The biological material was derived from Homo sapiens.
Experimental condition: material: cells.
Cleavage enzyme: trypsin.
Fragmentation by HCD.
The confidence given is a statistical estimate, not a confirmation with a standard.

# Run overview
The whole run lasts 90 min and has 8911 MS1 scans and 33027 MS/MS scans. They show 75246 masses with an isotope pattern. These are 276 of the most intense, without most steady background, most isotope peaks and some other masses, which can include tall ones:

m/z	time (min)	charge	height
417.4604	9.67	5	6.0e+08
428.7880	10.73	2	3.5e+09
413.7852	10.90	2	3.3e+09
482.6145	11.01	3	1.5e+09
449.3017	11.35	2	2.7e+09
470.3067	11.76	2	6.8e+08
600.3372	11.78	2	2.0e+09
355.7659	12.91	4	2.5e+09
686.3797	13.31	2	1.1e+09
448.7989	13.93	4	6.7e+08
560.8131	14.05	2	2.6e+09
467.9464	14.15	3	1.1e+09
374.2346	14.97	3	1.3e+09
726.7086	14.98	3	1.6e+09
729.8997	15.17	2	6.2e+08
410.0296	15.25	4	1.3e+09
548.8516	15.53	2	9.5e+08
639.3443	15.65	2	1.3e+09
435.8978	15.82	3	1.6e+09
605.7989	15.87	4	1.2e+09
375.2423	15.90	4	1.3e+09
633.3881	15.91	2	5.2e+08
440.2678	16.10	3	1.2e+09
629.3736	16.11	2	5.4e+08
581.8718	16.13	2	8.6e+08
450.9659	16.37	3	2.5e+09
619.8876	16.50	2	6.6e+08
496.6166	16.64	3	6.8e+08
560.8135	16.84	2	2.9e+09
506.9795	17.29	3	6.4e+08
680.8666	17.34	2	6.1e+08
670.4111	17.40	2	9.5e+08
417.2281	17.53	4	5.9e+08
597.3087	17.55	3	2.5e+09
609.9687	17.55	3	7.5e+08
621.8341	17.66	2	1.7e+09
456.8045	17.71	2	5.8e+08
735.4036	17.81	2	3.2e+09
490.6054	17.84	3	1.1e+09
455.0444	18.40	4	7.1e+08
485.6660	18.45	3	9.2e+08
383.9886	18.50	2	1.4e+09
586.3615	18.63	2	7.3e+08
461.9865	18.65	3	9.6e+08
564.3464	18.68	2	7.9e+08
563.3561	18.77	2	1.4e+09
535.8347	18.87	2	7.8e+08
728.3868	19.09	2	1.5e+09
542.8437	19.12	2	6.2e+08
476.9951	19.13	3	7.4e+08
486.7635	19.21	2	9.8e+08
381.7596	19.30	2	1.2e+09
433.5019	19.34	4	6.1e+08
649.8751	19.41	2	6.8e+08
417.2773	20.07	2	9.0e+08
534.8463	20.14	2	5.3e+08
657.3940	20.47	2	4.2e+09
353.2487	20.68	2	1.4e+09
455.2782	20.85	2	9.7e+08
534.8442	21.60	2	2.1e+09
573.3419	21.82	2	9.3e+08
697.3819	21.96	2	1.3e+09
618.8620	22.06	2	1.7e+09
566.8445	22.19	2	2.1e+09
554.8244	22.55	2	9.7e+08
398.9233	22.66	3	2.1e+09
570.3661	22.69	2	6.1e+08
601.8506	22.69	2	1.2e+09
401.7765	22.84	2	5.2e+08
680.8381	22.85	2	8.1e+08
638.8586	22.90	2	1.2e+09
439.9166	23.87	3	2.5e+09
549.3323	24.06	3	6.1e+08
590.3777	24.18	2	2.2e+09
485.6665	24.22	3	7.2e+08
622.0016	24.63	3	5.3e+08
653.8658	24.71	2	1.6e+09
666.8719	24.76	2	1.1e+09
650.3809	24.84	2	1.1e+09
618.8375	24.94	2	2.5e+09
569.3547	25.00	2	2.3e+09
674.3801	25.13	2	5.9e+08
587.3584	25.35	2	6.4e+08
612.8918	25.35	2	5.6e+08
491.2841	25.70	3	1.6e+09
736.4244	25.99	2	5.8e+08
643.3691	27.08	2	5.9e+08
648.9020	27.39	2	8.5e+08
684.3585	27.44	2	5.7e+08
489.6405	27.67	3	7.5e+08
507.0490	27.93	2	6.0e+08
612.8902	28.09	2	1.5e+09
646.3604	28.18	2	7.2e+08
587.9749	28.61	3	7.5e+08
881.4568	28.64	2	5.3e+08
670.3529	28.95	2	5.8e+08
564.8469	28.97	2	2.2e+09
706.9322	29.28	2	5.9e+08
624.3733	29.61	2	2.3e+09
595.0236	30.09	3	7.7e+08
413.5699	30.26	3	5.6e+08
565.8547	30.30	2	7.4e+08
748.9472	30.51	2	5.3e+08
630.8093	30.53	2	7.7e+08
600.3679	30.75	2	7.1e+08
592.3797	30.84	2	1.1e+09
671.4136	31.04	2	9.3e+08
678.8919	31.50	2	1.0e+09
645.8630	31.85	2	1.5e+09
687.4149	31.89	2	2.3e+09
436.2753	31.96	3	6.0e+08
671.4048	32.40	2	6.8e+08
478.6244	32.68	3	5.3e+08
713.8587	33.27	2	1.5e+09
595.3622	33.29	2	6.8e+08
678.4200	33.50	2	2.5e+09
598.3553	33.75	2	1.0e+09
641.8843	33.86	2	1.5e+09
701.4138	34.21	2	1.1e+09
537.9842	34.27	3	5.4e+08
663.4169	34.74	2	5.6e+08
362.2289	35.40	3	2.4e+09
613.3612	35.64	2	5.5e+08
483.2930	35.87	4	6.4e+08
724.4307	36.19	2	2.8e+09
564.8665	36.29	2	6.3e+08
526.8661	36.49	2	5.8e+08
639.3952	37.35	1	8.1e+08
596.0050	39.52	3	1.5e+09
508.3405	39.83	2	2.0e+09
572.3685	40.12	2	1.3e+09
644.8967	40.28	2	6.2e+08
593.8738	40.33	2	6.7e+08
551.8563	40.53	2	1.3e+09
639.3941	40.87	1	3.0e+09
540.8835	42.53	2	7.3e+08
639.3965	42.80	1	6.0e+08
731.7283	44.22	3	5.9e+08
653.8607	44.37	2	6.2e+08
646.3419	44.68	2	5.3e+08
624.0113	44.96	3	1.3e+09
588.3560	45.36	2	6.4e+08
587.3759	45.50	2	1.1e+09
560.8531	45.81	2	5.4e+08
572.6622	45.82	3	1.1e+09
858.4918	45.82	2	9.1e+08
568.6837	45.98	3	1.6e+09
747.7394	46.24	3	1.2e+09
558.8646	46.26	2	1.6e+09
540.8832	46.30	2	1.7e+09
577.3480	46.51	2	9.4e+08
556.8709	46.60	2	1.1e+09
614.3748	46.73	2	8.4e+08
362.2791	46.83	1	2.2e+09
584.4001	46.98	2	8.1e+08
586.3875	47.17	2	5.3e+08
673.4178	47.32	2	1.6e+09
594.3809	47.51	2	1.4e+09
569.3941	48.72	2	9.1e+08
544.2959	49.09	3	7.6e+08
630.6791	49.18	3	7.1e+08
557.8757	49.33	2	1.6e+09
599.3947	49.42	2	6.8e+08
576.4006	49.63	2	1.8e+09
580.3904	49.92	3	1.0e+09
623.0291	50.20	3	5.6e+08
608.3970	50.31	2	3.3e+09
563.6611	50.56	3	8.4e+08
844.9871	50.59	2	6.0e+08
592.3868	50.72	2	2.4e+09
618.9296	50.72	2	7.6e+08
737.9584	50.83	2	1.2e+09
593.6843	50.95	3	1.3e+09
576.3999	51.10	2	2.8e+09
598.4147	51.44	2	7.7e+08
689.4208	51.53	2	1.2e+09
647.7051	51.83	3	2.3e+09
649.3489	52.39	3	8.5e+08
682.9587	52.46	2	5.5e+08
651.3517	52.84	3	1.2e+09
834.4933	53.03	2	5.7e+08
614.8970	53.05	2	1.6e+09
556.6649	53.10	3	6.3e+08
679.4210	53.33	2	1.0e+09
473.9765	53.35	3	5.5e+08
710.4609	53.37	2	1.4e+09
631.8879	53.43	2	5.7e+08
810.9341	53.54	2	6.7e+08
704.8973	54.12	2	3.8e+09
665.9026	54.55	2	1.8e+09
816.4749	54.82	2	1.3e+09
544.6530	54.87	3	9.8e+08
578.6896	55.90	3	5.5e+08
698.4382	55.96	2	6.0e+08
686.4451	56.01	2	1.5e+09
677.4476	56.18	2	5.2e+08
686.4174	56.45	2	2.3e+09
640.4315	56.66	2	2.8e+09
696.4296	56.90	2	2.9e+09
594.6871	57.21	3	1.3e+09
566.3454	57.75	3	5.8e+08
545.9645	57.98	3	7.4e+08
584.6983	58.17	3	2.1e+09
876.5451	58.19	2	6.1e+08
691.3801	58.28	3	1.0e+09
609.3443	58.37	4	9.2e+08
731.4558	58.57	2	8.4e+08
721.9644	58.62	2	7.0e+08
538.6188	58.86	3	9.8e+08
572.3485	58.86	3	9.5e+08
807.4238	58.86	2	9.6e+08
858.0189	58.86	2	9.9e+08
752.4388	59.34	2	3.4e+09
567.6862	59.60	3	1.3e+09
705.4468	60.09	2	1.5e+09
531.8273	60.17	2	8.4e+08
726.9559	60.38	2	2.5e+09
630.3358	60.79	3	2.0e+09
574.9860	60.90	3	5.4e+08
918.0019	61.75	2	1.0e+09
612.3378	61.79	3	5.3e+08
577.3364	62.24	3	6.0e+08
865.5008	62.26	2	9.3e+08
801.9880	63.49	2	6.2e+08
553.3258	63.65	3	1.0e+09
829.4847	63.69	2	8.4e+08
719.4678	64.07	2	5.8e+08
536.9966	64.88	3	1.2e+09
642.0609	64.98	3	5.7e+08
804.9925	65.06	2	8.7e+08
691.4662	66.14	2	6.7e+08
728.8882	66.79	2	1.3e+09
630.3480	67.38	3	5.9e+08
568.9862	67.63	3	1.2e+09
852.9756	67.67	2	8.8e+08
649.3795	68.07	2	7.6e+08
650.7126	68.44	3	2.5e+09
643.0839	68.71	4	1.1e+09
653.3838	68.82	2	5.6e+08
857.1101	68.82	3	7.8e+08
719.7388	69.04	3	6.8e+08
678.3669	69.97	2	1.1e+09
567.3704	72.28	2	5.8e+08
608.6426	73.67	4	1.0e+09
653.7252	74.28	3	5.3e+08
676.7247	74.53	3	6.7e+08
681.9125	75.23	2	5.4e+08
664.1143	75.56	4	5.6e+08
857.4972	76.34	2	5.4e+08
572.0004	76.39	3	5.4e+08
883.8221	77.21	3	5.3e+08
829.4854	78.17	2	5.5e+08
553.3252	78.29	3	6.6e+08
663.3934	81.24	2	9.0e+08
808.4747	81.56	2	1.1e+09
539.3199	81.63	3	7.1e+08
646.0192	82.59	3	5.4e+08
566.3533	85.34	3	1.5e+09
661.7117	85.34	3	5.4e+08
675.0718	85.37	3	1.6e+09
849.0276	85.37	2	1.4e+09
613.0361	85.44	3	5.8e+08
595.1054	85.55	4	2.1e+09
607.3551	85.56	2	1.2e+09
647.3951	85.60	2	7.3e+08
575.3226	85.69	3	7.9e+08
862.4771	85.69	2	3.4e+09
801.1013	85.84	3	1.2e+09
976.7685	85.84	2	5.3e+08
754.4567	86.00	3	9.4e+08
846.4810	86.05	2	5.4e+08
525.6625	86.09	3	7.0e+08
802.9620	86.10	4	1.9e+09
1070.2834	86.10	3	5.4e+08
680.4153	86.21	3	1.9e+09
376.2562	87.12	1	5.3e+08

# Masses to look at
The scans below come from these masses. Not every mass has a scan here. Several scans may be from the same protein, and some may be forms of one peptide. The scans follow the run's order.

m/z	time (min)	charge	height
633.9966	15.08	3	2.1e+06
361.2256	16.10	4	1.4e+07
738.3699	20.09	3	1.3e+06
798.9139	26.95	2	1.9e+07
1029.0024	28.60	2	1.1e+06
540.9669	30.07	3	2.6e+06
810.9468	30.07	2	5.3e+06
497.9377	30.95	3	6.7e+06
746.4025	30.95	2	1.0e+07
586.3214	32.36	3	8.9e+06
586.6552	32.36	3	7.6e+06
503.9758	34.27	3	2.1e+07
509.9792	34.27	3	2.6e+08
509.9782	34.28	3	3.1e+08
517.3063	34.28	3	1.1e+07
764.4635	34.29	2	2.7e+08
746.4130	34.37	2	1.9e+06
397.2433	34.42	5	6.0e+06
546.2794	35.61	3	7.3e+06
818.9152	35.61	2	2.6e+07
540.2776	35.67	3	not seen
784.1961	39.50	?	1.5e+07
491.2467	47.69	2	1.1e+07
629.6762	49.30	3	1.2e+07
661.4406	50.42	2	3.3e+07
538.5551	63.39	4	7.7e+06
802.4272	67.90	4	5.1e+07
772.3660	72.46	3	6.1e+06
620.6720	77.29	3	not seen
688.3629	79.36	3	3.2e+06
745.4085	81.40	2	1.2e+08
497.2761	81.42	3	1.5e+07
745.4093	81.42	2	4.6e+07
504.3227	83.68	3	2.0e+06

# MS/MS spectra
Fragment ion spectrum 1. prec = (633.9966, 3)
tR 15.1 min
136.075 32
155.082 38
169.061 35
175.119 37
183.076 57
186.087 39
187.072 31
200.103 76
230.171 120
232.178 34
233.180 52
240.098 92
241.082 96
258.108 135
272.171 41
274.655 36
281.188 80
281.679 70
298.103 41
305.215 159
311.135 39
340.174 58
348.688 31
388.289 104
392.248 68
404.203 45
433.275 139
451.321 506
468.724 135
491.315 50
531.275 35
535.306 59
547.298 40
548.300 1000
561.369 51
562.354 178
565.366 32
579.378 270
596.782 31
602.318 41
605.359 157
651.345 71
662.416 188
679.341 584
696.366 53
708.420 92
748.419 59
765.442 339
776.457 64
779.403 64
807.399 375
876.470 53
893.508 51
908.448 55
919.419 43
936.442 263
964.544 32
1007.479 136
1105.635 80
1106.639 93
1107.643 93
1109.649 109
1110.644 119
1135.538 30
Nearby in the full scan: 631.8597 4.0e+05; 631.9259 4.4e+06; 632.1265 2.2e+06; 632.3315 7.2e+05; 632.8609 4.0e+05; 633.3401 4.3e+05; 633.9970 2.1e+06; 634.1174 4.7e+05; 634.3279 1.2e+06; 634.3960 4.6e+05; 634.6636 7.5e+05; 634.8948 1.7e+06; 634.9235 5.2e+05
Peptide: [+304.2071]-QDMQEAQGEQK[+304.2071] 99%
Peak assignments: 169.061 is internal-GE-H2O, 186.087 is internal-QG, 187.072 is internal-GE, 200.103 is internal-AQ, 240.098 is internal-QE-H2O, 258.108 is internal-QE, 281.679 is y2-NH3 2+, 305.215 is intact tag, 433.275 is b1, 451.321 is y1, 531.275 is b2-NH3, 547.298 is y7 2+, 548.300 is b2, 561.369 is y2-H2O, 562.354 is y2-NH3, 579.378 is y2, 602.318 is y8-H2O 2+, 651.345 is a3, 679.341 is b3, 708.420 is y3, 748.419 is y4-NH3, 765.442 is y4, 779.403 is a4, 807.399 is b4, 876.470 is y5-NH3, 893.508 is y5, 908.448 is a5, 919.419 is b5-NH3, 936.442 is b5, 964.544 is y6, 1007.479 is b6, 1135.538 is b7

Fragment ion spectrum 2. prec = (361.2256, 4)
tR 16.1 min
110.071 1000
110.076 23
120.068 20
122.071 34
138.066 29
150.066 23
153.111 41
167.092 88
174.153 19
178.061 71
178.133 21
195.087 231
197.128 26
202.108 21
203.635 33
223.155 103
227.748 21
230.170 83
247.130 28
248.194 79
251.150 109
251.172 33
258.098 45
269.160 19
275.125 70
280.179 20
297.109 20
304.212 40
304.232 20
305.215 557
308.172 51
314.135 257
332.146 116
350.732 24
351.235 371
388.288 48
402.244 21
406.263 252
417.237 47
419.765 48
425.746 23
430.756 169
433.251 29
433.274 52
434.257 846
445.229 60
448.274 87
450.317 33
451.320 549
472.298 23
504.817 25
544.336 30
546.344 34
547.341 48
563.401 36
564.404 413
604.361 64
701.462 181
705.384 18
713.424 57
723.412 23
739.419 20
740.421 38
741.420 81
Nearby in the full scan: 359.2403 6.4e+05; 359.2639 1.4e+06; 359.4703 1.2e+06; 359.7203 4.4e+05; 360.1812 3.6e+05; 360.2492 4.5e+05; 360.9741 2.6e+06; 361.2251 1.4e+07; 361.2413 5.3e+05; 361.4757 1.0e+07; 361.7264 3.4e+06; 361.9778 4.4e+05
Peptide: [+304.2071]-EIGHHLK[+304.2071] 99%
Peak assignments: 110.071 is imm. H, 167.092 is internal-GH-CO, 195.087 is internal-GH, 223.155 is internal-HL-CO, 247.130 is internal-HH-CO, 251.150 is internal-HL, 275.125 is internal-HH, 280.179 is y4 3+, 305.215 is intact tag, 308.172 is internal-IGH, 332.146 is internal-GHH, 351.235 is y3 2+, 406.263 is a1, 419.765 is y4 2+, 434.257 is b1, 445.229 is internal-IGHH, 448.274 is y5 2+, 451.320 is y1, 504.817 is y6 2+, 547.341 is b2, 564.404 is y2, 604.361 is b3, 701.462 is y3, 713.424 is a4, 723.412 is b4-H2O, 741.420 is b4

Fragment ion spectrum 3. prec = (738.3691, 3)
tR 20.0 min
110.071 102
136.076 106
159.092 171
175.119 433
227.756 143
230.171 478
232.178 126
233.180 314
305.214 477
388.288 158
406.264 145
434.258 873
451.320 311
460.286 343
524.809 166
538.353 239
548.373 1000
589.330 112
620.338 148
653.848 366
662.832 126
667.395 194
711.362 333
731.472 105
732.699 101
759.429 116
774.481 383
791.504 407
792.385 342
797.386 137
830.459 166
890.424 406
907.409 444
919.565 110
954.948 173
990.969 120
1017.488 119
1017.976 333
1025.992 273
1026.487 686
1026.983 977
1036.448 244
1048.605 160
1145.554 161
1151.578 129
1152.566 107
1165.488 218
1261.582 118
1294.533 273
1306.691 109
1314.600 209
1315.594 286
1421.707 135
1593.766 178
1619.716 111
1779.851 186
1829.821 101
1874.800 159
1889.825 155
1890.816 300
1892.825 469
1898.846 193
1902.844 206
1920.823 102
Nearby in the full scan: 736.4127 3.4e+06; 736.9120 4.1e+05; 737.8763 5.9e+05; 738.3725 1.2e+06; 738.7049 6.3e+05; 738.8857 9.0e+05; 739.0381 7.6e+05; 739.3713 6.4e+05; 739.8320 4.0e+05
Peptide: [+304.2071]-EWGDDEEEQPSK[+304.2071]R 99%
Peak assignments: 159.092 is imm. W, 175.119 is y1, 305.214 is intact tag, 406.264 is a1, 434.258 is b1, 460.286 is y5 2+, 524.809 is y6 2+, 589.330 is y7 2+, 620.338 is b2, 653.848 is y8 2+, 711.362 is y9 2+, 732.699 is precursor-NH3 3+, 774.481 is y4-NH3, 791.504 is y4, 792.385 is b4, 797.386 is y11 2+, 890.424 is y12 2+, 907.409 is b5, 919.565 is y5, 1036.448 is b6, 1048.605 is y6, 1165.488 is b7, 1294.533 is b8, 1306.691 is y8, 1421.707 is y9, 1593.766 is y11, 1779.851 is y12

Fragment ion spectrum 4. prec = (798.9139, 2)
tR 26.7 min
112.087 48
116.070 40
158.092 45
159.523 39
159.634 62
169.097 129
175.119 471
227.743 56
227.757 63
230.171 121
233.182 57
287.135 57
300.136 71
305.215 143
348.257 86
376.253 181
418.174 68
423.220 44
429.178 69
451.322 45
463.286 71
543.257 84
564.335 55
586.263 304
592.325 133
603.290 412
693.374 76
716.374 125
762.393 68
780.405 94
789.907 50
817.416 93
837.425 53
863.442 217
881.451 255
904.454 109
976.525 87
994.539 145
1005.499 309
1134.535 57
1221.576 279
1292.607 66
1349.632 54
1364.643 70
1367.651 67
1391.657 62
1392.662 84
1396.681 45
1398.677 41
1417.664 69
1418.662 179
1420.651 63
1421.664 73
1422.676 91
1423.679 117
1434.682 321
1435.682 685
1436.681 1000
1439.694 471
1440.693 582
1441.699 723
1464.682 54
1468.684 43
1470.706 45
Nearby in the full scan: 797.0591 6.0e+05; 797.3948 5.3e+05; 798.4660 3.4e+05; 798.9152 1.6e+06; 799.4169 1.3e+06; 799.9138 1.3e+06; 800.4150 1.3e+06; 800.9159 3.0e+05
Peptide: [+304.2071]-ASETSTIPAMER 99%
Peak assignments: 112.087 is imm. R-NH3, 158.092 is y1-NH3, 175.119 is y1, 287.135 is y2-NH3, 300.136 is internal-PAM, 305.215 is intact tag, 348.257 is a1, 376.253 is b1, 418.174 is y3-NH3, 429.178 is internal-PAME, 463.286 is b2, 564.335 is a3, 586.263 is y5-NH3, 592.325 is b3, 603.290 is y5, 693.374 is b4, 716.374 is y6, 762.393 is b5-H2O, 780.405 is b5, 789.907 is precursor-H2O 2+, 817.416 is y7, 863.442 is b6-H2O, 881.451 is b6, 904.454 is y8, 976.525 is b7-H2O, 994.539 is b7, 1005.499 is y9, 1134.535 is y10, 1221.576 is y11

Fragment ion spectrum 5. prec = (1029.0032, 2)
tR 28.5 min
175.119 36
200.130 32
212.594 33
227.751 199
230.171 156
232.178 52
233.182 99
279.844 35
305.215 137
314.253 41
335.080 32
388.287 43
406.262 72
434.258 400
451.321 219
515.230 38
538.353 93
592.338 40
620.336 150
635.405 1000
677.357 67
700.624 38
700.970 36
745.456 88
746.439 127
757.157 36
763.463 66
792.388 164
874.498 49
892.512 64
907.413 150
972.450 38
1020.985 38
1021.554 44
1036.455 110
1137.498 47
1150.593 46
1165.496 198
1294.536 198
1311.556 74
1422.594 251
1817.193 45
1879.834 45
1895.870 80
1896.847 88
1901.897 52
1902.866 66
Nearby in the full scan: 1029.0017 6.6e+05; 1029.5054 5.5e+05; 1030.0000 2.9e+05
Against scan 3, the neutral mass is about 156.09 Da lighter. The peaks in common include that scan's b1, b2, b4, b5, b6, b7 and b8. Moved by the same mass: scan 3's y4 to 635.405 (y3 here), y5 to 763.463 (y4 here), y6 to 892.512 (y5 here), y8 to 1150.593 (y7 here).
Peptide: [+304.2071]-EWGDDEEEQPSK[+304.2071] 99%
Peak assignments: 305.215 is intact tag, 406.262 is a1, 434.258 is b1, 451.321 is y1, 538.353 is y2, 592.338 is a2, 620.336 is b2, 635.405 is y3, 677.357 is b3, 745.456 is y4-H2O, 746.439 is y4-NH3, 763.463 is y4, 792.388 is b4, 874.498 is y5-H2O, 892.512 is y5, 907.413 is b5, 1021.554 is y6, 1036.455 is b6, 1137.498 is a7, 1150.593 is y7, 1165.496 is b7, 1294.536 is b8, 1422.594 is b9

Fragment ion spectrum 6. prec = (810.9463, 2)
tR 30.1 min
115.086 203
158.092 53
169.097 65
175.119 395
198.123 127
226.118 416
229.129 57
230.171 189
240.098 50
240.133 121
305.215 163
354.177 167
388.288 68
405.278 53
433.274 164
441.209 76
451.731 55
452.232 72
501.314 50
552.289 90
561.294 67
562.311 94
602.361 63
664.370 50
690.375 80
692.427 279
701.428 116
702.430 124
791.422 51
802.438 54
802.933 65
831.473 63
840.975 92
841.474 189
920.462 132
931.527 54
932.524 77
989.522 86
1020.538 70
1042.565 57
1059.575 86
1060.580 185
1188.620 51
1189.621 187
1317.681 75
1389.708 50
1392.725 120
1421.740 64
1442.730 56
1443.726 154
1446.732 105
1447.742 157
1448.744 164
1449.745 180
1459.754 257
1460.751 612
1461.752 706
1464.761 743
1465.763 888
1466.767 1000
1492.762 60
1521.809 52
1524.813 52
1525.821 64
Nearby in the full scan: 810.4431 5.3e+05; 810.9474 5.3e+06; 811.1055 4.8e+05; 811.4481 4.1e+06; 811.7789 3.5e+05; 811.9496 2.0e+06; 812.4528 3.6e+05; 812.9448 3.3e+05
Peptide: [+304.2071]-QEQTEVTAALAR 99%
Peak assignments: 158.092 is y1-NH3, 175.119 is y1, 229.129 is y2-NH3, 305.215 is intact tag, 405.278 is a1, 433.274 is b1, 501.314 is y5, 562.311 is b2, 602.361 is y6, 690.375 is b3, 701.428 is y7, 791.422 is b4, 802.438 is precursor-NH3 2+, 802.933 is precursor-NH3 2+ isotope, 920.462 is b5, 931.527 is y9, 1059.575 is y10, 1188.620 is y11

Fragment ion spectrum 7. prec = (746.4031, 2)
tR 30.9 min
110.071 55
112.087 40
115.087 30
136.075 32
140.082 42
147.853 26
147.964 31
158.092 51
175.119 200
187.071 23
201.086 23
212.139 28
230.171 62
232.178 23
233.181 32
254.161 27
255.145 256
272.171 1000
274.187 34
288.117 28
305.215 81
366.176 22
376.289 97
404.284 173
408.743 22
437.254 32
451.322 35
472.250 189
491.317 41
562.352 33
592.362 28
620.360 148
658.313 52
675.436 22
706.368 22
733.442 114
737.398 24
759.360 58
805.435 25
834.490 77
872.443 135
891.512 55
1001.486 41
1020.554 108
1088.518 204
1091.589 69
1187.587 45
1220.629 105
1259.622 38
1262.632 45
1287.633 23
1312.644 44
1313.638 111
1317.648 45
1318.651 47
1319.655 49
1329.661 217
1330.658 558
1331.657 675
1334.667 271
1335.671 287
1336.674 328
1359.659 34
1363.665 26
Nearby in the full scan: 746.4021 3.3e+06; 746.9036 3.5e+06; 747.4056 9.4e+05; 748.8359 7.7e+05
Peptide: [+304.2071]-VSELTGEAEPR 99%
Peak assignments: 112.087 is imm. R-NH3, 158.092 is y1-NH3, 175.119 is y1, 187.071 is internal-GE, 201.086 is internal-EA, 254.161 is y2-H2O, 255.145 is y2-NH3, 272.171 is y2, 288.117 is internal-TGE, 305.215 is intact tag, 376.289 is a1, 404.284 is b1, 472.250 is y4, 491.317 is b2, 592.362 is a3, 620.360 is b3, 658.313 is y6, 733.442 is b4, 737.398 is precursor-H2O 2+, 759.360 is y7, 834.490 is b5, 872.443 is y8, 891.512 is b6, 1001.486 is y9, 1020.554 is b7, 1088.518 is y10, 1091.589 is b8, 1220.629 is b9

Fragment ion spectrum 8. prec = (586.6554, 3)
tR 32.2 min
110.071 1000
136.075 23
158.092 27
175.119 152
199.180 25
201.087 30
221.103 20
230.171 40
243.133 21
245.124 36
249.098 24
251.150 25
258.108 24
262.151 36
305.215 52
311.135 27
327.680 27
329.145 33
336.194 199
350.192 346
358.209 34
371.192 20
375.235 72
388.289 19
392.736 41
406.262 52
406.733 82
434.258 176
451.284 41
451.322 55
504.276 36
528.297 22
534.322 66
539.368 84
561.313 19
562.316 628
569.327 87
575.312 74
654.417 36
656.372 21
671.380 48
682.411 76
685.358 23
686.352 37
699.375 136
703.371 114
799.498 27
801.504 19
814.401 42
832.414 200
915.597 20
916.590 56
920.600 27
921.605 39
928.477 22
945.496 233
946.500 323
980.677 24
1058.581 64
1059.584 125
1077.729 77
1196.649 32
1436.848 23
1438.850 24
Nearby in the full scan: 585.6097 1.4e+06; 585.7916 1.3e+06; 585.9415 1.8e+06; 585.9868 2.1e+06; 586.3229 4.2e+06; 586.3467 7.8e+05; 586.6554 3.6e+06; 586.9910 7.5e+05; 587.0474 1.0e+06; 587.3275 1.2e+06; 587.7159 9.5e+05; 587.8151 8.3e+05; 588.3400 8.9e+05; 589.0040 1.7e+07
Peptide: [+304.2071]-EQHLLEQAELSR with an M+1 precursor 99%
Peak assignments: 110.071 is imm. H, 158.092 is y1-NH3, 175.119 is y1, 201.087 is internal-AE, 243.133 is internal-LE, 245.124 is y2-NH3, 251.150 is internal-HL, 258.108 is internal-EQ, 262.151 is y2, 305.215 is intact tag, 311.135 is internal-EQA-H2O, 329.145 is internal-EQA, 350.192 is b3 2+, 358.209 is y3-NH3, 371.192 is internal-LEQ, 375.235 is y3, 406.262 is a1, 406.733 is b4 2+, 434.258 is b1, 504.276 is y4, 534.322 is a2, 562.316 is b2, 575.312 is y5, 671.380 is a3, 685.358 is y6-H2O, 686.352 is y6-NH3, 699.375 is b3, 703.371 is y6, 814.401 is y7-H2O, 832.414 is y7, 928.477 is y8-NH3, 945.496 is y8, 946.500 is y8 isotope, 1058.581 is y9, 1059.584 is y9 isotope

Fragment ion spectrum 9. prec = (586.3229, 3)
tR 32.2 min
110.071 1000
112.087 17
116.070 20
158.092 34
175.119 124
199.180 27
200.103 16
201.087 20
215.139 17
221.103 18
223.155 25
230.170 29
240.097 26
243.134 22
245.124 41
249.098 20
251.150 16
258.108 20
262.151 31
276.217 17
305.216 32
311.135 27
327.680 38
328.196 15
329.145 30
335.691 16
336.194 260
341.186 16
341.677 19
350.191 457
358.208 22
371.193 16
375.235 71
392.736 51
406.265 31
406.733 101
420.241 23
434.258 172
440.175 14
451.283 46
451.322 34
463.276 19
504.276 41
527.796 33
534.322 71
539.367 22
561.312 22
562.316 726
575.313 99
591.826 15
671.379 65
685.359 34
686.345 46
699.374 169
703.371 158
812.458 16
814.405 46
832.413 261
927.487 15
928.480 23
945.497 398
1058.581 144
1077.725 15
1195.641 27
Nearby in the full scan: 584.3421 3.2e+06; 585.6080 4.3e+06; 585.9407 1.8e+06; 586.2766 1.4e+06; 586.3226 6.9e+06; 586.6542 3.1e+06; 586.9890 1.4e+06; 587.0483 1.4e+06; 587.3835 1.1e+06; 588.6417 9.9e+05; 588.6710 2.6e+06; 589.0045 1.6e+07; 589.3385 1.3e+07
Peptide: [+304.2071]-EQHLLEQAELSR 99%
Peak assignments: 110.071 is imm. H, 112.087 is imm. R-NH3, 158.092 is y1-NH3, 175.119 is y1, 200.103 is internal-QA, 201.087 is internal-AE, 215.139 is internal-LE-CO, 223.155 is internal-HL-CO, 240.097 is internal-EQ-H2O, 243.134 is internal-LE, 245.124 is y2-NH3, 251.150 is internal-HL, 258.108 is internal-EQ, 262.151 is y2, 305.216 is intact tag, 311.135 is internal-EQA-H2O, 329.145 is internal-EQA, 341.186 is b3-H2O 2+, 341.677 is b3-NH3 2+, 350.191 is b3 2+, 358.208 is y3-NH3, 371.193 is internal-LEQ, 375.235 is y3, 406.265 is a1, 406.733 is b4 2+, 434.258 is b1, 463.276 is b5 2+, 504.276 is y4, 527.796 is b6 2+, 534.322 is a2, 562.316 is b2, 575.313 is y5, 591.826 is b7 2+, 671.379 is a3, 685.359 is y6-H2O, 686.345 is y6-NH3, 699.374 is b3, 703.371 is y6, 812.458 is b4, 814.405 is y7-H2O, 832.413 is y7, 927.487 is y8-H2O, 928.480 is y8-NH3, 945.497 is y8, 1058.581 is y9, 1195.641 is y10

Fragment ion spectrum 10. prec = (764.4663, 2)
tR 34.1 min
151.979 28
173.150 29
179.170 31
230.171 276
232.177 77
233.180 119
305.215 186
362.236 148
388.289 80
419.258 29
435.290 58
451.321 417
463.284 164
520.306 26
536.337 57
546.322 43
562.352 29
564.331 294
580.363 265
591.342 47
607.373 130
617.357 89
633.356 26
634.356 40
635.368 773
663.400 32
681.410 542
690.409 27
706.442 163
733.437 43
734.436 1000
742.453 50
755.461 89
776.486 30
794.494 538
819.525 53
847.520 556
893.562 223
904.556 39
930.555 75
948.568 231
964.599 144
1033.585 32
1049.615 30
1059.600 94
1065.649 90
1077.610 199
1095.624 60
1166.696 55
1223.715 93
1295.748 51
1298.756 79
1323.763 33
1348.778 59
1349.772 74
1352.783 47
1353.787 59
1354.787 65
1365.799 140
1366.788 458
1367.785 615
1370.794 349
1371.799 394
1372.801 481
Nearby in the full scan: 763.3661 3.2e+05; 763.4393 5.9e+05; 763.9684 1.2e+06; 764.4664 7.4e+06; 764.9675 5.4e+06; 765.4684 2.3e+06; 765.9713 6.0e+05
Peptide: [+304.2071]-GTTAVLTEK[+304.2071] 99%
Peak assignments: 305.215 is intact tag, 362.236 is b1, 435.290 is a2, 451.321 is y1, 463.284 is b2, 536.337 is a3, 546.322 is b3-H2O, 562.352 is y2-H2O, 564.331 is b3, 580.363 is y2, 607.373 is a4, 617.357 is b4-H2O, 635.368 is b4, 663.400 is y3-H2O, 681.410 is y3, 706.442 is a5, 734.436 is b5, 755.461 is precursor-H2O 2+, 776.486 is y4-H2O, 794.494 is y4, 819.525 is a6, 847.520 is b6, 893.562 is y5, 930.555 is b7-H2O, 948.568 is b7, 964.599 is y6, 1049.615 is a8, 1059.600 is b8-H2O, 1065.649 is y7, 1077.610 is b8, 1166.696 is y8

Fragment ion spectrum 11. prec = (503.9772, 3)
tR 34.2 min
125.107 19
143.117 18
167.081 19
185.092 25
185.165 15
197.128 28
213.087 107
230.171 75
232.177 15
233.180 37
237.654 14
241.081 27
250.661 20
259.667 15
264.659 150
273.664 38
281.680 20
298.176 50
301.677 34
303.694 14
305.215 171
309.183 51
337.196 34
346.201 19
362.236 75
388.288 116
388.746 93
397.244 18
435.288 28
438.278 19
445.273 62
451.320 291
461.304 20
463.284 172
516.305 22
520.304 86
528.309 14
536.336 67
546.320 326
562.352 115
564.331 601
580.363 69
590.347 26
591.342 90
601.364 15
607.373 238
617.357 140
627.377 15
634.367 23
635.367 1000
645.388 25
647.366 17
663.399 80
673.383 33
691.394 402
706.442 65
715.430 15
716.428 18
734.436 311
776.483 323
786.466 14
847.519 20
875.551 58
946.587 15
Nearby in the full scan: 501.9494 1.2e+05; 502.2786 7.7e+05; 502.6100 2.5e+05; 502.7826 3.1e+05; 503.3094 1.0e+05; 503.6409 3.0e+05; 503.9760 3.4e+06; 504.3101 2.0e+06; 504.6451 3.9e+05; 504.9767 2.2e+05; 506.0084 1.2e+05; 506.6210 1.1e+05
Compared with scan 10, the neutral mass is about 18.01 Da lighter. Recurring here: that scan's b1, b2, b3, b4, b5, b6, y1 and y2. Shifted by that mass: that scan's y3 to 663.399, y4 to 776.483, y5 to 875.551, y6 to 946.587.
Peptide: [+304.2071]-GTTAVLT[-18.0106]EK[+304.2071] 85%
Peak assignments: 185.092 is internal-T[-18.0106]E-CO, 197.128 is internal-LT[-18.0106], 213.087 is internal-T[-18.0106]E, 281.680 is y2-H2O 2+, 305.215 is intact tag, 362.236 is b1, 388.746 is y4 2+, 435.288 is a2, 438.278 is y5 2+, 445.273 is b2-H2O, 451.320 is y1, 463.284 is b2, 536.336 is a3, 546.320 is b3-H2O, 562.352 is y2-H2O, 564.331 is b3, 580.363 is y2, 607.373 is a4, 617.357 is b4-H2O, 635.367 is b4, 645.388 is y3-H2O, 663.399 is y3, 706.442 is a5, 716.428 is b5-H2O, 734.436 is b5, 776.483 is y4, 847.519 is b6, 875.551 is y5, 946.587 is y6

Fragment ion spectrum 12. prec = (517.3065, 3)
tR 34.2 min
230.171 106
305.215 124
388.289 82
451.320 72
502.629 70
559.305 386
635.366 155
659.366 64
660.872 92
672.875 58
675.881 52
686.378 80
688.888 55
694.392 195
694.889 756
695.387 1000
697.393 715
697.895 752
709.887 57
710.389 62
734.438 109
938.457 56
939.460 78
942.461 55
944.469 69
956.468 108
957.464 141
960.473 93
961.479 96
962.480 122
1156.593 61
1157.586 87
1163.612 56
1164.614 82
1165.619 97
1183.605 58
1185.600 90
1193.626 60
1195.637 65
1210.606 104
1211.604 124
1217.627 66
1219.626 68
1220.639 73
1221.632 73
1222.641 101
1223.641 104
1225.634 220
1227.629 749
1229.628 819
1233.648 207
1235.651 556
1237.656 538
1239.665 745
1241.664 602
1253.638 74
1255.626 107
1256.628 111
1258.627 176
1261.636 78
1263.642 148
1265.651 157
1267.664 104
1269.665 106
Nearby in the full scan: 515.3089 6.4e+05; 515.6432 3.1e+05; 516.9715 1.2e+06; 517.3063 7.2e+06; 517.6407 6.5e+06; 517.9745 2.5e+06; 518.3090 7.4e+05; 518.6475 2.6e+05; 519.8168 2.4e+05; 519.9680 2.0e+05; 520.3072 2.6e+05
Peptide: not identified

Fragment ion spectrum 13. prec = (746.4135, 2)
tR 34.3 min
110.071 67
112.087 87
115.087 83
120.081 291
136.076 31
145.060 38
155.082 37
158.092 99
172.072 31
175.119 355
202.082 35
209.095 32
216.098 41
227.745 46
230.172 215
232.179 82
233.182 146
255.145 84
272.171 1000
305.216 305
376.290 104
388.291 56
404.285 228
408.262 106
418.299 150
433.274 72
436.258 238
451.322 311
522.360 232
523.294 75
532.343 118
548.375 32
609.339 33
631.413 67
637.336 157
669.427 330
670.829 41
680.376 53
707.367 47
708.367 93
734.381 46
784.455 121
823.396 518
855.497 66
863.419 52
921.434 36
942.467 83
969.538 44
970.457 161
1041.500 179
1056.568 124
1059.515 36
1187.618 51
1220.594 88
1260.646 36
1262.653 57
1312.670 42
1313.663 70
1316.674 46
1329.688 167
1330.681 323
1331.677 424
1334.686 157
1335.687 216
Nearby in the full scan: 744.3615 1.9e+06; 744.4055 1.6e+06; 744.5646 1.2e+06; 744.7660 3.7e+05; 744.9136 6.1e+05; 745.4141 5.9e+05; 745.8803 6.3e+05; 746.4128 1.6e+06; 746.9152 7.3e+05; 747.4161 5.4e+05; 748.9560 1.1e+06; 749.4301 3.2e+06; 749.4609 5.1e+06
Peptide: [+304.2071]-MSNADFAK[+304.2071] 99%
Peak assignments: 120.081 is imm. F, 305.216 is intact tag, 408.262 is a1, 436.258 is b1, 451.322 is y1, 522.360 is y2, 523.294 is b2, 609.339 is a3, 637.336 is b3, 669.427 is y3, 680.376 is a4, 708.367 is b4, 784.455 is y4, 823.396 is b5, 855.497 is y5, 942.467 is a6, 969.538 is y6, 970.457 is b6, 1041.500 is b7, 1056.568 is y7

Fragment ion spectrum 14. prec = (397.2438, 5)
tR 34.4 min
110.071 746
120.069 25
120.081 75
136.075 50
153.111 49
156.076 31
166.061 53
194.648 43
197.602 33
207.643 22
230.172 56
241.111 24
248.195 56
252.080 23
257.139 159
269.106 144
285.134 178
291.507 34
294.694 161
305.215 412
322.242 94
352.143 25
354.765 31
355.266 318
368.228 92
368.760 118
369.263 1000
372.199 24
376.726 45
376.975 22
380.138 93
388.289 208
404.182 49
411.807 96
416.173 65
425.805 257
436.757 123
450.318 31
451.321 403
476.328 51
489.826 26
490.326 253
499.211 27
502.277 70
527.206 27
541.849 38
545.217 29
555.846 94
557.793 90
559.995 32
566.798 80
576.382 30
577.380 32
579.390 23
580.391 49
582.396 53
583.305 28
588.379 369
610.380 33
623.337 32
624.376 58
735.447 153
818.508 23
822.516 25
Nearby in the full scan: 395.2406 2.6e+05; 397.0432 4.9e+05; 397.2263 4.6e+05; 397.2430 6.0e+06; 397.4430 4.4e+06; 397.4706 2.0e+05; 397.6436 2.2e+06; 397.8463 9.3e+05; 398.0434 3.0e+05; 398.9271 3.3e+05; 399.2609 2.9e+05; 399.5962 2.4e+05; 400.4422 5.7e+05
Peptide: [+304.2071]-K[+304.2071]LEMHFHK[+304.2071] 99%
Peak assignments: 110.071 is imm. H, 120.081 is imm. F, 241.111 is internal-MH-CO, 257.139 is internal-HF-CO, 269.106 is internal-MH, 285.134 is internal-HF, 291.507 is y4 3+, 294.694 is y2 2+, 305.215 is intact tag, 368.228 is y3 2+, 369.263 is b1 2+, 416.173 is internal-MHF, 425.805 is b2 2+, 436.757 is y4 2+, 451.321 is y1, 490.326 is b3 2+, 502.277 is y5 2+, 545.217 is internal-EMHF, 555.846 is b4 2+, 557.793 is y6-H2O 2+, 566.798 is y6 2+, 588.379 is y2, 623.337 is y7 2+, 624.376 is b5 2+, 735.447 is y3

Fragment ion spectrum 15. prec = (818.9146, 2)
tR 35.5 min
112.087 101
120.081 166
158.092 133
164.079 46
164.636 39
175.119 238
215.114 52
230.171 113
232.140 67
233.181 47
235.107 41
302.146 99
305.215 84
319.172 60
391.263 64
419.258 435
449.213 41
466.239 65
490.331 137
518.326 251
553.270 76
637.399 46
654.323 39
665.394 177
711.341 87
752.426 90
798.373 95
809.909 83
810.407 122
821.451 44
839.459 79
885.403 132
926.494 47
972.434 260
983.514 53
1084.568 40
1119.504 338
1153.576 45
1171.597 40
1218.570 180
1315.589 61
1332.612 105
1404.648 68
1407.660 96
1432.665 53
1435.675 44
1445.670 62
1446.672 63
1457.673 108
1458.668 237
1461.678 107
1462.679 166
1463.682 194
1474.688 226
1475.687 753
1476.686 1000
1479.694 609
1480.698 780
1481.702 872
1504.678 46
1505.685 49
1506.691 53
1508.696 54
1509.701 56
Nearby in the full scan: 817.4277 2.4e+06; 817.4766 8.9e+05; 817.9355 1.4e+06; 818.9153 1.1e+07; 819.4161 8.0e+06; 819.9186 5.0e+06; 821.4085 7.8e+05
Peptide: [+304.2071]-NVFSSSGTSFSGR 99%
Peak assignments: 112.087 is imm. R-NH3, 120.081 is imm. F, 158.092 is y1-NH3, 175.119 is y1, 215.114 is y2-NH3, 232.140 is y2, 302.146 is y3-NH3, 305.215 is intact tag, 319.172 is y3, 391.263 is a1, 419.258 is b1, 449.213 is y4-NH3, 466.239 is y4, 490.331 is a2, 518.326 is b2, 553.270 is y5, 637.399 is a3, 654.323 is y6, 665.394 is b3, 711.341 is y7, 752.426 is b4, 798.373 is y8, 809.909 is precursor-H2O 2+, 810.407 is precursor-NH3 2+, 821.451 is b5-H2O, 839.459 is b5, 885.403 is y9, 926.494 is b6, 972.434 is y10, 983.514 is b7, 1084.568 is b8, 1119.504 is y11, 1153.576 is b9-H2O, 1171.597 is b9, 1218.570 is y12, 1445.670 is b12-NH3, 1446.672 is b12-NH3 isotope

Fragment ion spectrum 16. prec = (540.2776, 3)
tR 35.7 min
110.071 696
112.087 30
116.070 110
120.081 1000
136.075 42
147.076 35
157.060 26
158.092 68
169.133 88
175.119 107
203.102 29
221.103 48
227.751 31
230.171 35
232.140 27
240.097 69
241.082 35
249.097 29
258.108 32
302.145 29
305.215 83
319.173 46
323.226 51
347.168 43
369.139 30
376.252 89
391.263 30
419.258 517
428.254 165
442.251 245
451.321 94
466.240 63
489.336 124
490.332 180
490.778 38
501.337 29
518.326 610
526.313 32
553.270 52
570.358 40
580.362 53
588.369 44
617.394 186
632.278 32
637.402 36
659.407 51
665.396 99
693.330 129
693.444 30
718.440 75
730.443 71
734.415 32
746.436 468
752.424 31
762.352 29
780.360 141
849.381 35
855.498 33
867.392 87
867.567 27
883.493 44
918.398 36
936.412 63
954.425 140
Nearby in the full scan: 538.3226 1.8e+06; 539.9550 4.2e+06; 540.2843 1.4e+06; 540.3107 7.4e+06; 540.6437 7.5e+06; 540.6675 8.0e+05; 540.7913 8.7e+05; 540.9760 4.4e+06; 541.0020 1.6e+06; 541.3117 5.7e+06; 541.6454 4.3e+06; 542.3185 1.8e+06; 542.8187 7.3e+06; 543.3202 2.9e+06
Against scan 15, the neutral mass is about 18.00 Da lighter. Recurring here: that scan's b2, b3, b4, y1, y2, y3, y4 and y5. Moved by the same mass: that scan's y7 to 693.330, y8 to 780.360, y9 to 867.392, y10 to 954.425.
Peptide: [+304.2071]-NVFSSSGT[-18.0106]SFSGR 85%
Peak assignments: 112.087 is imm. R-NH3, 120.081 is imm. F, 158.092 is y1-NH3, 175.119 is y1, 232.140 is y2, 302.145 is y3-NH3, 305.215 is intact tag, 319.173 is y3, 347.168 is y7 2+, 391.263 is a1, 419.258 is b1, 466.240 is y4, 490.332 is a2, 518.326 is b2, 553.270 is y5, 637.402 is a3, 665.396 is b3, 693.330 is y7, 734.415 is b4-H2O, 752.424 is b4, 762.352 is y8-H2O, 780.360 is y8, 849.381 is y9-H2O, 867.392 is y9, 936.412 is y10-H2O, 954.425 is y10

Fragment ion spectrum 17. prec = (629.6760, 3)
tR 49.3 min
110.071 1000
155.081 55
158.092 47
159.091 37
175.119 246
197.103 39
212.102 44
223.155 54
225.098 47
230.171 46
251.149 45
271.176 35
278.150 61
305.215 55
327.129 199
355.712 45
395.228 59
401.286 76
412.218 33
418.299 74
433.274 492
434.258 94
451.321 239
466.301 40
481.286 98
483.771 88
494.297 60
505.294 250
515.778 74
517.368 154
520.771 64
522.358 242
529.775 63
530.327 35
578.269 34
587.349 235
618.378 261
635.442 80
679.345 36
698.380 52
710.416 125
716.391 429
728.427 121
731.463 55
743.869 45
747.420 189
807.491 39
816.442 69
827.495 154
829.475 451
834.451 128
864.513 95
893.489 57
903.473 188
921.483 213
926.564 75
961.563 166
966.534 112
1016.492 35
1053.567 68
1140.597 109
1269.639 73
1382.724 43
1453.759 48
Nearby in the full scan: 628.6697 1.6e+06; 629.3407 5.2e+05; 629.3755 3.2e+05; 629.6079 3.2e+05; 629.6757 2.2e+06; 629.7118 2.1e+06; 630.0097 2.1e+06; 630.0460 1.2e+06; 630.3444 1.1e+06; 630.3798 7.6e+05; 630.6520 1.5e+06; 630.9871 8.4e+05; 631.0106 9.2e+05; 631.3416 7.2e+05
Peptide: [+304.2071]-EALESSHLEGELLR 99%
Peak assignments: 110.071 is imm. H, 158.092 is y1-NH3, 175.119 is y1, 197.103 is internal-SH-CO, 223.155 is internal-HL-CO, 225.098 is internal-SH, 251.149 is internal-HL, 271.176 is y2-NH3, 305.215 is intact tag, 401.286 is y3, 434.258 is b1, 483.771 is y8 2+, 505.294 is b2, 520.771 is b7-H2O 2+, 529.775 is b7 2+, 530.327 is y4, 587.349 is y5, 618.378 is b3, 679.345 is b10 2+, 698.380 is y6-H2O, 716.391 is y6, 743.869 is b11 2+, 747.420 is b4, 816.442 is b5-H2O, 829.475 is y7, 834.451 is b5, 893.489 is a6, 903.473 is b6-H2O, 921.483 is b6, 966.534 is y8, 1053.567 is y9, 1140.597 is y10, 1269.639 is y11, 1382.724 is y12, 1453.759 is y13

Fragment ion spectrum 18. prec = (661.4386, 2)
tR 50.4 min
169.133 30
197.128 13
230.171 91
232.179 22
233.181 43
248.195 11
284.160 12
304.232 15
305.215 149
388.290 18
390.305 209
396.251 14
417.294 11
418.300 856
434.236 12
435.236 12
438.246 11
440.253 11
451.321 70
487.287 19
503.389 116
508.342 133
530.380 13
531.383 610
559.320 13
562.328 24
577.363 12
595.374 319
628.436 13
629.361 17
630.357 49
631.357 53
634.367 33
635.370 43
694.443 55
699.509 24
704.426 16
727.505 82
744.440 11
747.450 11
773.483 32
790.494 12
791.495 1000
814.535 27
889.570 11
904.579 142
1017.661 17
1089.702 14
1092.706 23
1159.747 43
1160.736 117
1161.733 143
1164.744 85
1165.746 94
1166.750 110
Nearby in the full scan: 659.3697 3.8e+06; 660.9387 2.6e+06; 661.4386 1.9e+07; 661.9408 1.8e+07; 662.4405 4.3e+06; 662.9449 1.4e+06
Peptide: [+304.2071]-LIPVSGK[+304.2071] 99%
Peak assignments: 169.133 is internal-PV-CO, 197.128 is internal-PV, 284.160 is internal-PVS, 305.215 is intact tag, 390.305 is a1, 396.251 is y5 2+, 418.300 is b1, 451.321 is y1, 503.389 is a2, 508.342 is y2, 531.383 is b2, 577.363 is y3-H2O, 595.374 is y3, 628.436 is b3, 694.443 is y4, 699.509 is a4, 727.505 is b4, 773.483 is y5-H2O, 791.495 is y5, 814.535 is b5, 904.579 is y6

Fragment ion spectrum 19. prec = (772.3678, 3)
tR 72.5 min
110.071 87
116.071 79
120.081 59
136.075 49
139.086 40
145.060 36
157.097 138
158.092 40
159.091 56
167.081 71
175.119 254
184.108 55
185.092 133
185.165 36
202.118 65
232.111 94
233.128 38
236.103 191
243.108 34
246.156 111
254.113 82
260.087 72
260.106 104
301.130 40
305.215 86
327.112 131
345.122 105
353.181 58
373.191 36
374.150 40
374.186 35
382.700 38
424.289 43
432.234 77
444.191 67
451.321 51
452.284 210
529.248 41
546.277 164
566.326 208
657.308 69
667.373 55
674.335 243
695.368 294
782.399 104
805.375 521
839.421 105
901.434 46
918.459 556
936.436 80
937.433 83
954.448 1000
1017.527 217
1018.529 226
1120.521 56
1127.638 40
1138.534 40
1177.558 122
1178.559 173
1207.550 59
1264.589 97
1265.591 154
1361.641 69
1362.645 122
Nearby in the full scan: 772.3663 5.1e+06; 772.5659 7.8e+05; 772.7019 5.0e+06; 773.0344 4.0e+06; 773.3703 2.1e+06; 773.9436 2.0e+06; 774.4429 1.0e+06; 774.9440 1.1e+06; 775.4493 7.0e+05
Peptide: [+304.2071]-FNESGDPSC[+57.0215]VIMQNWAR 99%
Peak assignments: 120.081 is imm. F, 145.060 is internal-SG, 157.097 is internal-PS-CO, 158.092 is y1-NH3, 159.091 is imm. W, 167.081 is internal-PS-H2O, 175.119 is y1, 185.092 is internal-PS, 232.111 is internal-C[+57.0215]V-CO, 243.108 is internal-QN, 246.156 is y2, 260.087 is internal-SGD, 260.106 is internal-C[+57.0215]V, 301.130 is internal-NW, 305.215 is intact tag, 327.112 is internal-PSC[+57.0215]-H2O, 345.122 is internal-PSC[+57.0215], 373.191 is internal-C[+57.0215]VI, 374.150 is internal-MQN, 424.289 is a1, 432.234 is y3, 444.191 is internal-PSC[+57.0215]V, 452.284 is b1, 529.248 is y4-NH3, 546.277 is y4, 566.326 is b2, 657.308 is y5-NH3, 667.373 is a3, 674.335 is y5, 695.368 is b3, 782.399 is b4, 805.375 is y6, 839.421 is b5, 901.434 is y7-NH3, 918.459 is y7, 936.436 is b6-H2O, 937.433 is b6-H2O isotope, 954.448 is b6, 1017.527 is y8, 1018.529 is y8 isotope, 1120.521 is b8-H2O, 1138.534 is b8, 1177.558 is y9, 1178.559 is y9 isotope, 1264.589 is y10, 1361.641 is y11

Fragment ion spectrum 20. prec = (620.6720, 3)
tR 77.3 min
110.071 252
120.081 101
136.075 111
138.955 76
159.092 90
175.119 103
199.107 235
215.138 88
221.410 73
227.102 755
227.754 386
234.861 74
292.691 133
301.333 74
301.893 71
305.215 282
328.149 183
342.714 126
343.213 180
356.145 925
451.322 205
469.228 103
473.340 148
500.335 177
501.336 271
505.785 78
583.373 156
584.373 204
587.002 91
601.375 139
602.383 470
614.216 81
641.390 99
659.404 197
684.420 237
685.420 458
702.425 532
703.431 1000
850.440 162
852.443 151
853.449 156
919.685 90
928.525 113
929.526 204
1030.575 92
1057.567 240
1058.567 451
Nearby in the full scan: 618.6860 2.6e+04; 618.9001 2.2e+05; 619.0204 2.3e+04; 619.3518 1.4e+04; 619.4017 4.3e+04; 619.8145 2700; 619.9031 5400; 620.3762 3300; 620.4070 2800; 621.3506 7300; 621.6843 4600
Peptide: unidentified

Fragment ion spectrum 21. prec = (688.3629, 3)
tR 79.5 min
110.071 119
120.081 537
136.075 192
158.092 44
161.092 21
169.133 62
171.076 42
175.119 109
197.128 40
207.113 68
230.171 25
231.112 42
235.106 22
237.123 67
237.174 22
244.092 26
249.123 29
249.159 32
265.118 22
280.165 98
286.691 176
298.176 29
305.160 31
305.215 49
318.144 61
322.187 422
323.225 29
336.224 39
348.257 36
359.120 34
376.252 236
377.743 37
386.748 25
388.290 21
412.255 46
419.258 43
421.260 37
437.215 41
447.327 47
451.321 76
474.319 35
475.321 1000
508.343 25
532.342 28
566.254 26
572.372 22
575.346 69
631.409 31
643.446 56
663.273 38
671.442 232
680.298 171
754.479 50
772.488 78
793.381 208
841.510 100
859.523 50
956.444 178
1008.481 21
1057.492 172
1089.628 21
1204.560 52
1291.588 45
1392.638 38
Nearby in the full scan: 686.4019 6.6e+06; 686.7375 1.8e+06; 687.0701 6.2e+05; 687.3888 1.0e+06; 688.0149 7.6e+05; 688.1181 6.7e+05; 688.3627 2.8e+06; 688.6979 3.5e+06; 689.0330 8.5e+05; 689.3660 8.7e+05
Peptide: [+304.2071]-AVPVTSFTYINEDFR 99%
Peak assignments: 120.081 is imm. F, 136.075 is imm. Y, 158.092 is y1-NH3, 169.133 is internal-VP-CO, 175.119 is y1, 197.128 is internal-VP, 207.113 is internal-SF-CO, 231.112 is internal-FT-H2O, 235.106 is internal-SF, 237.123 is internal-TY-CO, 244.092 is internal-NE, 249.123 is internal-FT, 265.118 is internal-TY, 280.165 is internal-PVT-H2O, 298.176 is internal-PVT, 305.160 is y2-NH3, 305.215 is intact tag, 322.187 is y2, 348.257 is a1, 359.120 is internal-NED, 376.252 is b1, 437.215 is y3, 447.327 is a2, 475.321 is b2, 566.254 is y4, 572.372 is b3, 643.446 is a4, 663.273 is y5-NH3, 671.442 is b4, 680.298 is y5, 754.479 is b5-H2O, 772.488 is b5, 793.381 is y6, 841.510 is b6-H2O, 859.523 is b6, 956.444 is y7, 1057.492 is y8, 1089.628 is b8-H2O, 1204.560 is y9, 1291.588 is y10, 1392.638 is y11

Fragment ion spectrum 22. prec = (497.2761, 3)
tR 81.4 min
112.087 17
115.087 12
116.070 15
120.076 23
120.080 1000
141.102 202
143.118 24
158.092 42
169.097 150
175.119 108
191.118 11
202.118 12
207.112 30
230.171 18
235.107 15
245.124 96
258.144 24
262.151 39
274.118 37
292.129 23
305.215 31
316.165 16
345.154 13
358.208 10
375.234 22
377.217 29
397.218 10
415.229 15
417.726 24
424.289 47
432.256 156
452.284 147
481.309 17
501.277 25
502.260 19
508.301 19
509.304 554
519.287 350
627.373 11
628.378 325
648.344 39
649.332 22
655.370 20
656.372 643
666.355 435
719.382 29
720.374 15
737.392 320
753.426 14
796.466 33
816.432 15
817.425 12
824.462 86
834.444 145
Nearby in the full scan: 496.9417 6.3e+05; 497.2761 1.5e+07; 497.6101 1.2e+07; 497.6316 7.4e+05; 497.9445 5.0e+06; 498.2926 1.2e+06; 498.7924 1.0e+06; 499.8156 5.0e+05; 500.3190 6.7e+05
Peptide: [+304.2071]-FGFPAFSGISR 99%
Peak assignments: 112.087 is imm. R-NH3, 120.080 is imm. F, 141.102 is internal-PA-CO, 158.092 is y1-NH3, 169.097 is internal-PA, 175.119 is y1, 207.112 is internal-FS-CO, 235.107 is internal-FS, 245.124 is y2-NH3, 258.144 is internal-SGI, 262.151 is y2, 274.118 is internal-FSG-H2O, 292.129 is internal-FSG, 305.215 is intact tag, 316.165 is internal-FPA, 358.208 is y3-NH3, 375.234 is y3, 415.229 is y4-NH3, 417.726 is y8 2+, 424.289 is a1, 432.256 is y4, 452.284 is b1, 481.309 is a2, 501.277 is y5-H2O, 502.260 is y5-NH3, 509.304 is b2, 519.287 is y5, 628.378 is a3, 648.344 is y6-H2O, 649.332 is y6-NH3, 656.372 is b3, 666.355 is y6, 719.382 is y7-H2O, 737.392 is y7, 753.426 is b4, 796.466 is a5, 816.432 is y8-H2O, 817.425 is y8-NH3, 824.462 is b5, 834.444 is y8

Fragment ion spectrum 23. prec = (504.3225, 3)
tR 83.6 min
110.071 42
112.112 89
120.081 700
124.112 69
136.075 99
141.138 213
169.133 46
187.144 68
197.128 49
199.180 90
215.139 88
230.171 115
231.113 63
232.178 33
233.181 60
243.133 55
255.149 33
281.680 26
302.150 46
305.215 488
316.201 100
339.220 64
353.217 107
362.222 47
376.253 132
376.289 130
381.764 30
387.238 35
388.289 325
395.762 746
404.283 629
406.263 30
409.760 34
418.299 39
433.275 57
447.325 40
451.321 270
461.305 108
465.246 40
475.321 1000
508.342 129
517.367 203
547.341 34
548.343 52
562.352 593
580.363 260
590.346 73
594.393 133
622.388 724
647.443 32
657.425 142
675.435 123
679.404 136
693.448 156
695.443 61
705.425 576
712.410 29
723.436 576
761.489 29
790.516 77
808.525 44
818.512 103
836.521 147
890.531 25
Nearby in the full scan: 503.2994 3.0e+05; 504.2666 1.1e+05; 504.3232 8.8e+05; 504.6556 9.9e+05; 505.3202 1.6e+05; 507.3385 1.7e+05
Peptide: [+304.2071]-VAFTLLE[-18.0106]K[+304.2071] 85%
Peak assignments: 120.081 is imm. F, 187.144 is internal-TL-CO, 197.128 is internal-TL-H2O, 215.139 is internal-TL, 281.680 is y2 2+, 305.215 is intact tag, 376.289 is a1, 404.283 is b1, 447.325 is a2, 451.321 is y1, 475.321 is b2, 562.352 is y2, 594.393 is a3, 622.388 is b3, 657.425 is y3-H2O, 675.435 is y3, 695.443 is a4, 705.425 is b4-H2O, 723.436 is b4, 808.525 is a5, 818.512 is b5-H2O, 836.521 is b5

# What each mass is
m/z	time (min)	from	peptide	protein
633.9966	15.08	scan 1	[+304.2071]-QDMQEAQGEQK[+304.2071]	CEP250
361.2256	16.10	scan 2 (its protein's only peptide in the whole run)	[+304.2071]-EIGHHLK[+304.2071]	SH3GL3 (rests on one peptide)
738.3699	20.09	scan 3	[+304.2071]-EWGDDEEEQPSK[+304.2071]R	SART3
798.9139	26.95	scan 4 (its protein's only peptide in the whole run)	[+304.2071]-ASETSTIPAMER	ACAD10 (rests on one peptide)
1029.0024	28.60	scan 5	[+304.2071]-EWGDDEEEQPSK[+304.2071]	SART3
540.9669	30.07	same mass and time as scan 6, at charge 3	[+304.2071]-QEQTEVTAALAR	CEP250
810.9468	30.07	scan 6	[+304.2071]-QEQTEVTAALAR	CEP250
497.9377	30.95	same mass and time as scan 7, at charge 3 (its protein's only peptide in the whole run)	[+304.2071]-VSELTGEAEPR	NFYC (rests on one peptide)
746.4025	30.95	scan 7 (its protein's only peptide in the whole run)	[+304.2071]-VSELTGEAEPR	NFYC (rests on one peptide)
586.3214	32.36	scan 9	[+304.2071]-EQHLLEQAELSR	CEP250
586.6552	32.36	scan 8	[+304.2071]-EQHLLEQAELSR with an M+1 precursor	CEP250
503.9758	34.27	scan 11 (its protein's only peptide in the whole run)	[+304.2071]-GTTAVLT[-18.0106]EK[+304.2071]	PSMB7 (rests on one peptide)
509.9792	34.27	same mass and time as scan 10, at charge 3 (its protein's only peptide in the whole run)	[+304.2071]-GTTAVLTEK[+304.2071]	PSMB7 (rests on one peptide)
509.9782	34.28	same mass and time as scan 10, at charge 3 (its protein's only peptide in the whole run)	[+304.2071]-GTTAVLTEK[+304.2071]	PSMB7 (rests on one peptide)
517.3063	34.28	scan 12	unknown	-
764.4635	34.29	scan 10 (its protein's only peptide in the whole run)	[+304.2071]-GTTAVLTEK[+304.2071]	PSMB7 (rests on one peptide)
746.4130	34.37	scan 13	[+304.2071]-MSNADFAK[+304.2071]	SART3
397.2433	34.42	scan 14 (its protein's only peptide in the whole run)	[+304.2071]-K[+304.2071]LEMHFHK[+304.2071]	IFRD1 (rests on one peptide)
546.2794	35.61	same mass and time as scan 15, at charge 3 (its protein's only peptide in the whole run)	[+304.2071]-NVFSSSGTSFSGR	NUP153 (rests on one peptide)
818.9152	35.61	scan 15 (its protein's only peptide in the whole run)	[+304.2071]-NVFSSSGTSFSGR	NUP153 (rests on one peptide)
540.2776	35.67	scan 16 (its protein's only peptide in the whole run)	[+304.2071]-NVFSSSGT[-18.0106]SFSGR	NUP153 (rests on one peptide)
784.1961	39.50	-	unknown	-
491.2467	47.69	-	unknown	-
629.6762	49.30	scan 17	[+304.2071]-EALESSHLEGELLR	CEP250
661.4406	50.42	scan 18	[+304.2071]-LIPVSGK[+304.2071]	LZTS2
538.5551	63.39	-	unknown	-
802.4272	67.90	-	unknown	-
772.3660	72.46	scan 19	[+304.2071]-FNESGDPSC[+57.0215]VIMQNWAR	SART3
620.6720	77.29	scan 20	unknown	-
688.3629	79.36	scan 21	[+304.2071]-AVPVTSFTYINEDFR	LZTS2
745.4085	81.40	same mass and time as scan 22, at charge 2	[+304.2071]-FGFPAFSGISR	BLVRA
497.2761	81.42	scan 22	[+304.2071]-FGFPAFSGISR	BLVRA
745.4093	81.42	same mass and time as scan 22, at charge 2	[+304.2071]-FGFPAFSGISR	BLVRA
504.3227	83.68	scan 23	[+304.2071]-VAFTLLE[-18.0106]K[+304.2071]	YKT6

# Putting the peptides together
- Scans 1, 6, 8, 9 and 17: 4 peptides of Centrosome-associated protein CEP250 (CEP250, Q9BV73). These scans cover residues 547-572, 1087-1097 and 1981-1992 of its 2442 residues.
- Scans 3, 5, 13 and 19: 4 peptides of Spliceosome associated factor 3, U4/U6 recycling protein (SART3, Q15020). These scans cover residues 464-480, 632-644 and 951-958 of its 963 residues.
- Scans 18 and 21: 2 peptides of Leucine zipper putative tumor suppressor 2 (LZTS2, Q9BRK4). These scans cover residues 82-96 and 127-133 of its 669 residues.